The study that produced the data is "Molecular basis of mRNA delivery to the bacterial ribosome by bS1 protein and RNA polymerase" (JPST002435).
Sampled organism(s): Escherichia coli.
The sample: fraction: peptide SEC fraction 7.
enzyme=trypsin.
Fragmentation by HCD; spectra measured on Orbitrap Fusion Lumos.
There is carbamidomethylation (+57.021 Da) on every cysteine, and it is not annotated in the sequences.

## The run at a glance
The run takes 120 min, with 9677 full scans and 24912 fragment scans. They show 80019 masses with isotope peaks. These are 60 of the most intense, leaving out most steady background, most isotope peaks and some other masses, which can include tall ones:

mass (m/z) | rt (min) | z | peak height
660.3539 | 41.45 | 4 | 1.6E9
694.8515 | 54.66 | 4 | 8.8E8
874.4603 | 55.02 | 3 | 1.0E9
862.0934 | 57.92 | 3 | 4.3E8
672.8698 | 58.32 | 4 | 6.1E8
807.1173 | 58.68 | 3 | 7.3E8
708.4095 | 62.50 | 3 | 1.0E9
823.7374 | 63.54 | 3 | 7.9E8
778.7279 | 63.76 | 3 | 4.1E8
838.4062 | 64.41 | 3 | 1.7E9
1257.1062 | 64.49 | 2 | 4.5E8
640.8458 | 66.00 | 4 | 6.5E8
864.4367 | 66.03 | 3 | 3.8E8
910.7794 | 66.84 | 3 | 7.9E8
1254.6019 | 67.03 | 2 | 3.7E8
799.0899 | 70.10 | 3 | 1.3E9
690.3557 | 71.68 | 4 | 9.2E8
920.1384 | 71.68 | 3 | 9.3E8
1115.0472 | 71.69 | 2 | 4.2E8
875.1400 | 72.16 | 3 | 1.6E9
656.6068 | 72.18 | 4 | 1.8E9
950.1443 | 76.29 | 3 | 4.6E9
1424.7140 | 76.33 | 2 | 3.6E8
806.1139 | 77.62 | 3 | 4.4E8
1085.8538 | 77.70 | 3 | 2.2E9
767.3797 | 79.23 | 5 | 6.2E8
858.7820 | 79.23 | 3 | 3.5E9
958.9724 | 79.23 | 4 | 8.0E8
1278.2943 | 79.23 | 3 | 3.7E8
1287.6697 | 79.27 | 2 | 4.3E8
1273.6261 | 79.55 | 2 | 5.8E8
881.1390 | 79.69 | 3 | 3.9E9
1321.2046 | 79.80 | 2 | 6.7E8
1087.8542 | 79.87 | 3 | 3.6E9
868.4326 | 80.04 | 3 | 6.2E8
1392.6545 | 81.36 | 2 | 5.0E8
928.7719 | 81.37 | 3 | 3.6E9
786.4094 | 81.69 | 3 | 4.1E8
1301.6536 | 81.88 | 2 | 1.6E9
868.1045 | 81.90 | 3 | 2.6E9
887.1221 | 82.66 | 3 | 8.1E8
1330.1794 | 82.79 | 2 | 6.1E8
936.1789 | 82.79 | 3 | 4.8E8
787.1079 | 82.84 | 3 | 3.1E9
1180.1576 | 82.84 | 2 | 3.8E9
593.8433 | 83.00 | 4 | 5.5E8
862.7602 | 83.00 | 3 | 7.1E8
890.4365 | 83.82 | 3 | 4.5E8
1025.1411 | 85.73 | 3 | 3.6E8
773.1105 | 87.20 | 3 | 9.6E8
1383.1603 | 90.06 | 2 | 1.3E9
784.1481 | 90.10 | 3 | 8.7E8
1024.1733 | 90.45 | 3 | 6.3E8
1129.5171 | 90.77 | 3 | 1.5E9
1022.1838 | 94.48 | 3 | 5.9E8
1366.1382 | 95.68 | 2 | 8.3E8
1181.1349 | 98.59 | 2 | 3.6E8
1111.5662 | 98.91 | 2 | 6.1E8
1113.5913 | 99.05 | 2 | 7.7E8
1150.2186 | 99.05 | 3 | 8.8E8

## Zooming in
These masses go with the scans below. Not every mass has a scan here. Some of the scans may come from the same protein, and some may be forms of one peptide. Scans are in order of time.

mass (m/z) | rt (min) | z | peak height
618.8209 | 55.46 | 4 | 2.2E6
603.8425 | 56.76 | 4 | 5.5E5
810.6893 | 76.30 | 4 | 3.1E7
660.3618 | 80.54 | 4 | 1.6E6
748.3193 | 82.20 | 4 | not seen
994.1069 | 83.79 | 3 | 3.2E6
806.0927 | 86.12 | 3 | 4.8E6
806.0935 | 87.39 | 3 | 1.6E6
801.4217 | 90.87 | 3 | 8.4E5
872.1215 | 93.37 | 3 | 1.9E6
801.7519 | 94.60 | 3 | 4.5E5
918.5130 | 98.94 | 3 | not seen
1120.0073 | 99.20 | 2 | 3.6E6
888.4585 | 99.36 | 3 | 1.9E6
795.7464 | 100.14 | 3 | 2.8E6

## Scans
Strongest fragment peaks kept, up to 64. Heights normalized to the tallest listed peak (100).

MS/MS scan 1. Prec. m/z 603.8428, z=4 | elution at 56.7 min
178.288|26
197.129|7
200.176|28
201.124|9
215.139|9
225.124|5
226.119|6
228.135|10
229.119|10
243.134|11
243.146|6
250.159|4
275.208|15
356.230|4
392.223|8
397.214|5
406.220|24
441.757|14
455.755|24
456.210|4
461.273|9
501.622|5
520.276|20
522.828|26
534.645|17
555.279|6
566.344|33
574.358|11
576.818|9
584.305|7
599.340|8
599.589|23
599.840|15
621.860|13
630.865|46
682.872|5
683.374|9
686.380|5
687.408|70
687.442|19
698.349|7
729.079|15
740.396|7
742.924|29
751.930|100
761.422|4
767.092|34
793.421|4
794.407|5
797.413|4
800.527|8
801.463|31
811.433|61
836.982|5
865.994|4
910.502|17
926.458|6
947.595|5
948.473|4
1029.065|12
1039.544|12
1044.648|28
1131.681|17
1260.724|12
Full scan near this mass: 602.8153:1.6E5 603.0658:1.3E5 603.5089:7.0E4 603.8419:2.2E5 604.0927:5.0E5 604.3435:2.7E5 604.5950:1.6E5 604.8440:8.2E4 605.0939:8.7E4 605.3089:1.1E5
Match: INKPETGAVELESPFILLADKK
Confidence in the match: 99%
Source protein: Chaperonin GroEL (groEL, P0A6F7)
What each peak is:
751.930 y13 2+
687.408 y12 2+
811.433 b8
630.865 y11 2+
767.092 y21 3+
566.344 y10 2+
801.463 y14 2+
742.924 y13-H2O 2+
1044.648 y9
522.828 y9 2+
406.220 b8 2+
455.755 b9 2+
599.589 parent-NH3 4+
520.276 b10 2+
687.442 y6
1131.681 y10
534.645 y14 3+
910.502 b9
729.079 y20 3+
275.208 y2
599.840 parent-NH3 4+ 13C
621.860 y11-H2O 2+
1039.544 b10
1260.724 y11
1029.065 y19 2+
243.134 int(EL)
574.358 y5
228.135 b2
229.119 int(VE)
461.273 y4
683.374 b6
215.139 int(EL-CO)
576.818 b11 2+
201.124 int(VE-CO)
599.340 parent-H2O 4+
800.527 y7
740.396 b7
243.146 int(NK)
555.279 int(PETGAV)
794.407 b8-NH3
501.622 y13 3+
947.595 y8
836.982 y15 2+
225.124 int(EL-H2O)
397.214 b8-H2O 2+
686.380 y19 3+
456.210 int(PETGA)
356.230 b3
793.421 b8-H2O

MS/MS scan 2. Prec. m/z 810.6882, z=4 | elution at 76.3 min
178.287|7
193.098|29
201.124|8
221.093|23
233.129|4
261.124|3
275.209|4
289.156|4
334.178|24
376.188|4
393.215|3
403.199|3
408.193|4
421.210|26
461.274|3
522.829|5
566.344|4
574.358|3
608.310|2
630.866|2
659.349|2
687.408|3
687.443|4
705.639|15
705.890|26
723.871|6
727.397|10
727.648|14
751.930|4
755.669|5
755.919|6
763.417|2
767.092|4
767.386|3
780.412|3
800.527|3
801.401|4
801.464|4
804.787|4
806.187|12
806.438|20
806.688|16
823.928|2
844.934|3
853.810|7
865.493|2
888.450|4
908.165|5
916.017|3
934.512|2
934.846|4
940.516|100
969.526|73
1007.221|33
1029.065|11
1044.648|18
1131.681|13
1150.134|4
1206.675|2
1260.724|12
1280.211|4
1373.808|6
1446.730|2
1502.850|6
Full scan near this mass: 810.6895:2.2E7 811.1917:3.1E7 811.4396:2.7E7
Against scan 1, the neutral mass is about 827.38 Da heavier. Shared peaks include scan 1's y10 2+, y11, y11 2+, y12 2+, y13 2+, y14 2+, y19 2+ and y21 3+.
Match: GYLSPYFINKPETGAVELESPFILLADKK
Confidence in the match: 99%
Source protein: Chaperonin GroEL (groEL, P0A6F7)
What each peak is:
940.516 y25 3+
969.526 y26 3+
1007.221 y27 3+
193.098 a2
421.210 b4
334.178 b3
221.093 b2
806.438 parent-NH3 4+
1044.648 y9
806.688 parent-NH3 4+ 13C
727.648 y26 4+ 13C
1131.681 y10
1260.724 y11
806.187 parent-H2O 4+
1029.065 y19 2+
727.397 y26 4+
201.124 int(LS)
853.810 y23 3+
1502.850 y13
1373.808 y12
755.919 y27 4+ 13C
908.165 y24 3+
522.829 y9 2+
755.669 y27 4+
751.930 y13 2+
687.443 y6
1150.134 y21 2+
275.209 y2
804.787 y22 3+
566.344 y10 2+
801.464 y14 2+
767.092 y21 3+
1280.211 y23 2+
233.129 int(PY-CO)
408.193 int(PYF)
403.199 b4-H2O
687.408 y12 2+
461.274 y4
261.124 int(PY)
574.358 y5
800.527 y7
393.215 a4
916.017 y17 2+
1206.675 y22 2+
865.493 y16 2+
763.417 int(PYFINK)
630.866 y11 2+

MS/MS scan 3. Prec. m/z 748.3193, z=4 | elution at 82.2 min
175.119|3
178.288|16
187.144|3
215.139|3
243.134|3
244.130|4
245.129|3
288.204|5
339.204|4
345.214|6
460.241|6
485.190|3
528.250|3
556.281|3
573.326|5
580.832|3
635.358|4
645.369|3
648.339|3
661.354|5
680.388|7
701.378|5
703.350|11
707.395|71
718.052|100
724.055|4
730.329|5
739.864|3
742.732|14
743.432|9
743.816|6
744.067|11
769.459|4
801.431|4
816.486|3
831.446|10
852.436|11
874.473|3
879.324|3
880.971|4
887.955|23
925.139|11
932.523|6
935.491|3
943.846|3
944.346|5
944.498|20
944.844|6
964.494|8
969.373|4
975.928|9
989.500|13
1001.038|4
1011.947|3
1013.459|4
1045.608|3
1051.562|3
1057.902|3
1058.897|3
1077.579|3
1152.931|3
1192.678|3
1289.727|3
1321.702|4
Match: GGDGNYGYNAATEEYGNMIDMGILDPTK, carrying an aluminium ion in place of three protons (+23.958 Da) at an undetermined site
Confidence in the match: 40%
Source protein: Chaperonin GroEL (groEL, P0A6F7), if the peptide is right
What each peak is:
744.067 parent-NH3 4+
743.432 y7
975.928 y17 2+
345.214 y3
743.816 parent-H2O 4+
460.241 y4
573.326 y5
969.373 b10
1013.459 y9
874.473 y8

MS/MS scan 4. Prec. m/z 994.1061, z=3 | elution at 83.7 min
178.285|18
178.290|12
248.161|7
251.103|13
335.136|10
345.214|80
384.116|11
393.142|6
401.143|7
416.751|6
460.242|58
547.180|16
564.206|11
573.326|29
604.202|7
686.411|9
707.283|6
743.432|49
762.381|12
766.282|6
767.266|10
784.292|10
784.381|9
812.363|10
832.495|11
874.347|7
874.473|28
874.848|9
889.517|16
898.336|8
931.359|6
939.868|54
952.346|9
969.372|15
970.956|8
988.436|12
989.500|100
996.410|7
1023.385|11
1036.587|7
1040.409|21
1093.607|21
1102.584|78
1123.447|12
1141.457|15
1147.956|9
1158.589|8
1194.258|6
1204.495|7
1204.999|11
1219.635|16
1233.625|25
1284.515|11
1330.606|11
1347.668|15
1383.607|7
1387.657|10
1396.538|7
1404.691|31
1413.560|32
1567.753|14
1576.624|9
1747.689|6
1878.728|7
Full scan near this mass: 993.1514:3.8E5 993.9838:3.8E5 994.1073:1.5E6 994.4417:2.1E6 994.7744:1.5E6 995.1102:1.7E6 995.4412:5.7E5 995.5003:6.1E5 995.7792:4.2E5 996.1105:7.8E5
Match: GGDGNYGYNAATE[Methyl]EYGNMIDMGILDPTK
Confidence in the match: 80%
Competing matches: GGDGNYGYNAATEE[Methyl]YGNMIDMGILDPTK (10%)
The site of the modification is ambiguous.
Source protein: Chaperonin GroEL (groEL, P0A6F7)
What each peak is (best match):
989.500 y9
345.214 y3
1102.584 y10
460.242 y4
743.432 y7
1413.560 b14
1404.691 y13
573.326 y5
874.473 y8
1233.625 y11
1040.409 b11
547.180 b6-NH3
969.372 b10
1347.668 y12
1141.457 b12
1567.753 y14
988.436 parent-NH3 3+
1123.447 b12-H2O
384.116 b5-NH3
1023.385 b11-NH3
564.206 b6
1284.515 b13
335.136 int(GNY)
767.266 b8-NH3
784.292 b8
1387.657 y13-NH3
952.346 b10-NH3
1576.624 b15
784.381 y14 2+
686.411 y6
970.956 y17 2+
898.336 b9
604.202 b7-NH3
401.143 b5
248.161 y2
1878.728 b18
1396.538 b14-NH3
766.282 b8-H2O
1747.689 b17

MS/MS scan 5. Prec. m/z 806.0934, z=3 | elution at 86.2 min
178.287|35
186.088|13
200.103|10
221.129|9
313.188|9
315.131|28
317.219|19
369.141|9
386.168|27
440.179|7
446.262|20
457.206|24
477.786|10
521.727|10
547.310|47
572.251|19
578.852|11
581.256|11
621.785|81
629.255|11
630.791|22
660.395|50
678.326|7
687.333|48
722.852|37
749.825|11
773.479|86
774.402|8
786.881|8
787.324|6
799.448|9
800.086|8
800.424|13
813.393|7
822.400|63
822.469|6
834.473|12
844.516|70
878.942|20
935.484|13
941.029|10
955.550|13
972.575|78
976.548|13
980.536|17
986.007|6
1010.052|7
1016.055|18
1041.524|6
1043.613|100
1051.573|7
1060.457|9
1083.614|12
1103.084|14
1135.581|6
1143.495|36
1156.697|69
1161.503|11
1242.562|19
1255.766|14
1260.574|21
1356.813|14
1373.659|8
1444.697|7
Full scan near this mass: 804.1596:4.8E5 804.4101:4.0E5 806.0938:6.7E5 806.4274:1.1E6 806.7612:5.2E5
Match: no confident match

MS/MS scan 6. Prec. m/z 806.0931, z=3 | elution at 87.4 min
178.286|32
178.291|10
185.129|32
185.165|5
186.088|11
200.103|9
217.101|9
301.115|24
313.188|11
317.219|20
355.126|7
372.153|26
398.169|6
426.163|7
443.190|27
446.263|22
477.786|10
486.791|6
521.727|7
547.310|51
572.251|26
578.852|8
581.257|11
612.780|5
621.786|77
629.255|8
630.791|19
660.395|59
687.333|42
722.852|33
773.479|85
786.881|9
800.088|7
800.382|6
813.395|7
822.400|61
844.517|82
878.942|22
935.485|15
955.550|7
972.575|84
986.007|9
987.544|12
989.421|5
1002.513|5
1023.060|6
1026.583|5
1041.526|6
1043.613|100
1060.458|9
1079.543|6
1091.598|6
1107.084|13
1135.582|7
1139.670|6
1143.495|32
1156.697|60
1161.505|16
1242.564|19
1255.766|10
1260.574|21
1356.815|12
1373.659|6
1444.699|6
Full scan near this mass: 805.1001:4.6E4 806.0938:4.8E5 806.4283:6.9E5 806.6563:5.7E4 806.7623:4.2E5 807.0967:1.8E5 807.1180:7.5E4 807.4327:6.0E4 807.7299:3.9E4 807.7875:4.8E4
Match: not identified

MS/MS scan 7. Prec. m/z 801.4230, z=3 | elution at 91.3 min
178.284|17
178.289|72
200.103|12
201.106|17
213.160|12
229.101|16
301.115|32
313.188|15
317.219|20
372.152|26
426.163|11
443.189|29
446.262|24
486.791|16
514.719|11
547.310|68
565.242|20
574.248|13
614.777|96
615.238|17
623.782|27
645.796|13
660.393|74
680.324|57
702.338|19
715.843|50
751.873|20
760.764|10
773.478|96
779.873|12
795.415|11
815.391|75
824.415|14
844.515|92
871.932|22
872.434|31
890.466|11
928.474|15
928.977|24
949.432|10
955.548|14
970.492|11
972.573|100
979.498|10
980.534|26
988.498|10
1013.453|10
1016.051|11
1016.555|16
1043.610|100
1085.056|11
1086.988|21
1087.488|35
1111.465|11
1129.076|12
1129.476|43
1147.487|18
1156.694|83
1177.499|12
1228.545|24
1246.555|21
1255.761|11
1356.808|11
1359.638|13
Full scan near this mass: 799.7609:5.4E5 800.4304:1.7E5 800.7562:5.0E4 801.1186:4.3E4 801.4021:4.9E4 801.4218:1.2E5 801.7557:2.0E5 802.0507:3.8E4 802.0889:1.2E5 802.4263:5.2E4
Match: ANDAAGDGTTTATVLAQAIITEGLK
Confidence in the match: 99%
Source protein: Chaperonin GroEL (groEL, P0A6F7)
What each peak is:
972.573 y9
1043.610 y10
773.478 y7
844.515 y8
1156.694 y11
660.393 y6
547.310 y5
1129.476 b13-H2O
301.115 b3
443.189 b5
372.152 b4
980.534 y20 2+
1228.545 b14-H2O
446.262 y4
1246.555 b14
317.219 y3
1147.487 b13
615.238 b7
486.791 y9 2+
1016.555 y21 2+ 13C
313.188 int(LAQ)
955.548 y9-NH3
1359.638 b15
213.160 int(VL)
200.103 int(AQ)
426.163 b5-NH3
795.415 parent-H2O 3+
1356.808 y13
1016.051 y21 2+
1255.761 y12

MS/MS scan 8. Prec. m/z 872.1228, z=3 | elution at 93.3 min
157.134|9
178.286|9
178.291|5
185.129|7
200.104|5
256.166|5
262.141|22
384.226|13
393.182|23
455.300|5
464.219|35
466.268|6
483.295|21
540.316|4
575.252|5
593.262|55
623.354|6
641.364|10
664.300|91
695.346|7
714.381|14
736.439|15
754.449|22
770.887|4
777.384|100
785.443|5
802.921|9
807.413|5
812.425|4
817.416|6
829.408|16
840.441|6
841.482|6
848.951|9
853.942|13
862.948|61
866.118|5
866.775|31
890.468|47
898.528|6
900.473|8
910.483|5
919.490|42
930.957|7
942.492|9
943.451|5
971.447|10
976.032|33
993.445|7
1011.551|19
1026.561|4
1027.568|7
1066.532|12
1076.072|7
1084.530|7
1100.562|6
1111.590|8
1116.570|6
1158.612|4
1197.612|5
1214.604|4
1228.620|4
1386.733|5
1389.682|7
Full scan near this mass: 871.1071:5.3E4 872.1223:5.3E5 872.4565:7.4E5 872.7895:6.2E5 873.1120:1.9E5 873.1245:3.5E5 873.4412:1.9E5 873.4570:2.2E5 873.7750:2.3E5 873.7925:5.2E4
Match: AIAQVGTISANSDET[Dehydrated]VGKLIAEAMDK
Confidence in the match: 25%
Competing matches: AIAQVGTISANSDE[Dehydrated]TVGKLIAEAMDK (25%); AIAQVGTISANSD[Dehydrated]ETVGKLIAEAMDK (10%); AIAQVGTISANS[Dehydrated]DETVGKLIAEAMDK (10%)
The site of the modification is ambiguous.
Source protein: Chaperonin GroEL (groEL, P0A6F7), if the peptide is right
What each peak is (best match):
777.384 y7
664.300 y6
862.948 b18 2+
593.262 y5
890.468 y8
919.490 b19 2+
464.219 y4
976.032 b20 2+
393.182 y3
754.449 b8
262.141 y2
483.295 b5
1011.551 b21 2+
736.439 b8-H2O
853.942 b18-H2O 2+
384.226 b4
1066.532 y21 2+
641.364 b7
157.134 a2
1111.590 b23 2+
1076.072 b22 2+
930.957 y18 2+
185.129 b2
623.354 b7-H2O
841.482 b9
466.268 b5-NH3
200.104 int(AQ)
256.166 b3
575.252 y5-H2O
1386.733 y13
455.300 a5
866.118 parent-H2O 3+
910.483 b19-H2O 2+
540.316 b6
1026.561 b11
1228.620 b13

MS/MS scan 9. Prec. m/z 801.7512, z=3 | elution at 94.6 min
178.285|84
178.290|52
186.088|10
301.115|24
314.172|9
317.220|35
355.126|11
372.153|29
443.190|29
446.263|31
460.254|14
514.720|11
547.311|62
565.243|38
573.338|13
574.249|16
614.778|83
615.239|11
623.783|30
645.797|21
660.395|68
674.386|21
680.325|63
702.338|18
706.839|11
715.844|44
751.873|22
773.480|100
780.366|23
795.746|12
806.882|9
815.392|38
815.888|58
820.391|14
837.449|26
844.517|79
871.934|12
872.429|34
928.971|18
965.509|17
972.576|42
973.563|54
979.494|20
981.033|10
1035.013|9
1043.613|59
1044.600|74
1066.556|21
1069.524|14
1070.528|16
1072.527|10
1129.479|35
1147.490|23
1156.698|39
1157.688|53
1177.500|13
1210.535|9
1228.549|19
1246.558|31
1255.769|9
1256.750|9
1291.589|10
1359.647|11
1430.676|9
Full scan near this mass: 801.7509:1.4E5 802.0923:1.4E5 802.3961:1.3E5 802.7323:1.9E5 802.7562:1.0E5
Relative to scan 7, this peptide measures about 0.98 Da heavier. Recurring here: that scan's b14, b15, y3, y4, y5, y6, y7 and y8. Shifted by that mass, divided by the ion's charge: scan 7's y9 to 973.563, y10 to 1044.600, y11 to 1157.688, y12 to 1256.750, y20 2+ to 981.033.
Match: ANDAAGDGTTTATVLAQ[Deamidated]AIITEGLK
Confidence in the match: 65%
Competing matches: ANDAAGDGTTTATVLAQAIITEGLK via the M+1 peak (30%)
Deamidation and a 13C precursor both add about 1 Da.
Source protein: Chaperonin GroEL (groEL, P0A6F7)
What each peak is (best match):
773.480 y7
844.517 y8
1044.600 y10
660.395 y6
547.311 y5
973.563 y9
1157.688 y11
1129.479 b13-H2O
317.220 y3
446.263 y4
1246.558 b14
372.153 b4
443.190 b5
301.115 b3
1147.490 b13
1228.549 b14-H2O
795.746 parent-H2O 3+
615.239 b7
355.126 b4-NH3
1359.647 b15
186.088 b2
981.033 y20 2+
1256.750 y12
1430.676 b16
314.172 int(LAQ[Deamidated])

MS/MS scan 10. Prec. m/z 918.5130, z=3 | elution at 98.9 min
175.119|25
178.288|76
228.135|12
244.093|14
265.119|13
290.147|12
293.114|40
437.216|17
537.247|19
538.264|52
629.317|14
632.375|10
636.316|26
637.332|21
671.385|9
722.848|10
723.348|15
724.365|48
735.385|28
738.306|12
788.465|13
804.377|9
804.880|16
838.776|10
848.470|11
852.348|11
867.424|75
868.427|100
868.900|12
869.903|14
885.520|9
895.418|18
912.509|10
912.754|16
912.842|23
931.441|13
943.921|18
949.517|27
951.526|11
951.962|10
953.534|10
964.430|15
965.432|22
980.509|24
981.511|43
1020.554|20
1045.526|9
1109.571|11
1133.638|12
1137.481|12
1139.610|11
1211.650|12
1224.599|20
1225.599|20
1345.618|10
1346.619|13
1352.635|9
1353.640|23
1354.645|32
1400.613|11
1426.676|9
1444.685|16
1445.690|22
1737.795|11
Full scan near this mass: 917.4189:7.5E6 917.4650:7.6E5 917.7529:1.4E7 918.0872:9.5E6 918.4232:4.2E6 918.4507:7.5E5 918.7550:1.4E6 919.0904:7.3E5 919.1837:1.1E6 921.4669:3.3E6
Match: AGKPLLIIAEDVEGE[Methyl]ALATLVVNTM[Oxidation]R
Confidence in the match: 10%
Competing matches: AGKPLLIIAE[Methyl]DVEGEALATLVVNTM[Oxidation]R (10%); AGKPLLIIAEDVE[Methyl]GEALATLVVNTM[Oxidation]R (10%)
The site of the modification is ambiguous.
Source protein: Chaperonin GroEL (groEL, P0A6F7), if the peptide is right
What each peak is (best match):
735.385 y6
949.517 y8
636.316 y5
175.119 y1
912.842 parent-NH3 3+
1020.554 y9
537.247 y4
1133.638 y10
848.470 y7
953.534 b19 2+
912.509 parent-H2O 3+
671.385 y6-CH4SO
885.520 y8-CH4SO

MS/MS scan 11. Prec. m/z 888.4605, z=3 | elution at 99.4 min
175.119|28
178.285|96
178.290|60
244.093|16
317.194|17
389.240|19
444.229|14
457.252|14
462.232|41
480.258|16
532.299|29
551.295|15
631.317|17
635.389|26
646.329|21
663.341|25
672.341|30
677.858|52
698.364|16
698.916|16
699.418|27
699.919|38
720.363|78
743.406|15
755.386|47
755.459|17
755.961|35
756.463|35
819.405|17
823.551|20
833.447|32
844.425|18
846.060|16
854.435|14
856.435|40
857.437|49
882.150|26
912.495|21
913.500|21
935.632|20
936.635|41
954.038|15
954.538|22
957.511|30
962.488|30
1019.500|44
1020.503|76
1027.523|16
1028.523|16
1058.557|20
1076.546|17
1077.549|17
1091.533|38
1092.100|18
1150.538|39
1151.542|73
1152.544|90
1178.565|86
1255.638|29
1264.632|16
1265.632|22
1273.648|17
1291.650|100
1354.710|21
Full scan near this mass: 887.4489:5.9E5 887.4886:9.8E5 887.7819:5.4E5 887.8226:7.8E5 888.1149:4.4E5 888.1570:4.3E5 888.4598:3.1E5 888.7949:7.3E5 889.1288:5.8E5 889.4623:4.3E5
Match: AMLQDIATLTGGTVISEEIGME[Methyl]LEK
Confidence in the match: 85%
Source protein: Chaperonin GroEL (groEL, P0A6F7)
What each peak is:
1291.650 y11
1178.565 y10
720.363 y6
1091.533 y9
833.447 y7
962.488 y8
672.341 b6
957.511 b9
1255.638 b13-H2O
532.299 y4
663.341 y5
1354.710 b14-H2O
646.329 y11 2+
1058.557 b10
389.240 y3
844.425 b8
1273.648 b13
444.229 b4

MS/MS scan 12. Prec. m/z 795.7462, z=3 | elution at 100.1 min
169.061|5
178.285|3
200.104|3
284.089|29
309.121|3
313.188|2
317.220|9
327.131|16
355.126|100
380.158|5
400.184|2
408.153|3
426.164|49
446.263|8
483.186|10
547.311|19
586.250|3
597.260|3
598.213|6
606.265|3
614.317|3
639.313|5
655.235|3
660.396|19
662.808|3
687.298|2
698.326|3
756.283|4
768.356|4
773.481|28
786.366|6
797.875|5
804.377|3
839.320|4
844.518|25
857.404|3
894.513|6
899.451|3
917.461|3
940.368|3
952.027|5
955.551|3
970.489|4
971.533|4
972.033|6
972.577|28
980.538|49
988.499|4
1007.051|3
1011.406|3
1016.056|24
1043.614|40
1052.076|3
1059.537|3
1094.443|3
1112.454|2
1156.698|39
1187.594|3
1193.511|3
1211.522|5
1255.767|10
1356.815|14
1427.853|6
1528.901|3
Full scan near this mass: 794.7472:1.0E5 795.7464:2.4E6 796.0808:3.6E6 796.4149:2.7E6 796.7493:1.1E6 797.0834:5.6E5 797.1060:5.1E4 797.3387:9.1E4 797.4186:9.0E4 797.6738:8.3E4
Compared with scan 7, the neutral mass is about 17.03 Da lighter. Shared peaks include scan 7's y8, y9, y10, y11, y12, y13, y20 2+ and y21 2+. Shifted by that mass: scan 7's b3 to 284.089, b4 to 355.126, b5 to 426.164, b7 to 598.213.
Match: AN[Ammonia-loss]DAAGDGTTTATVLAQAIITEGLK
Confidence in the match: 70%
Source protein: Chaperonin GroEL (groEL, P0A6F7), if the peptide is right
What each peak is:
355.126 b4
980.538 y20 2+
426.164 b5
1043.614 y10
1156.698 y11
284.089 b3
972.577 y9
773.481 y7
844.518 y8
1016.056 y21 2+
547.311 y5
660.396 y6
327.131 a4
1356.815 y13
1255.767 y12
483.186 b6
317.220 y3
446.263 y4
894.513 y18 2+
972.033 y20-NH3 2+
1427.853 y14
598.213 b7
1211.522 b14-H2O
952.027 y19 2+
169.061 b2
756.283 b9
971.533 y20-H2O 2+
839.320 b10-H2O
408.153 b5-H2O
1011.406 b12-H2O
955.551 y9-NH3
200.104 int(AQ)
1528.901 y15
655.235 b8
940.368 b11-H2O
1007.051 y21-H2O 2+
313.188 int(LAQ)
1112.454 b13-H2O

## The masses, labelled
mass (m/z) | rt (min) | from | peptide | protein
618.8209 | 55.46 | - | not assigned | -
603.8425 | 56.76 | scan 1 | INKPETGAVELESPFILLADKK | groEL
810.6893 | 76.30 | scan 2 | GYLSPYFINKPETGAVELESPFILLADKK | groEL
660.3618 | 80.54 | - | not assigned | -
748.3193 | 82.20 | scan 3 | GGDGNYGYNAATEEYGNMIDMGILDPTK plus an aluminium ion in place of three protons (+23.958 Da), site not determined (only a guess) | groEL, if the peptide is right
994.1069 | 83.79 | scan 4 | GGDGNYGYNAATE[Methyl]EYGNMIDMGILDPTK (site uncertain) | groEL
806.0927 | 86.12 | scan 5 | not assigned | -
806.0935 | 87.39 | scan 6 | not assigned | -
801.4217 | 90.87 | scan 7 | ANDAAGDGTTTATVLAQAIITEGLK | groEL
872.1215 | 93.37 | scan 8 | AIAQVGTISANSDET[Dehydrated]VGKLIAEAMDK (only a guess) | groEL, if the peptide is right
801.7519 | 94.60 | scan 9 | ANDAAGDGTTTATVLAQ[Deamidated]AIITEGLK (uncertain) | groEL
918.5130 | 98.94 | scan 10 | AGKPLLIIAEDVEGE[Methyl]ALATLVVNTM[Oxidation]R (only a guess) | groEL, if the peptide is right
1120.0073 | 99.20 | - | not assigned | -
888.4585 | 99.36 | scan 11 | AMLQDIATLTGGTVISEEIGME[Methyl]LEK | groEL
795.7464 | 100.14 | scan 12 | AN[Ammonia-loss]DAAGDGTTTATVLAQAIITEGLK (uncertain) | groEL, if the peptide is right

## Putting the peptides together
- Scans 1, 2, 4, 7, 9 and 11: 5 peptides of Chaperonin GroEL (groEL, P0A6F7). These scans cover residues 81-105, 198-226, 287-311 and 471-498 of its 548 residues. Scans 3, 8, 10 and 12 may belong here too.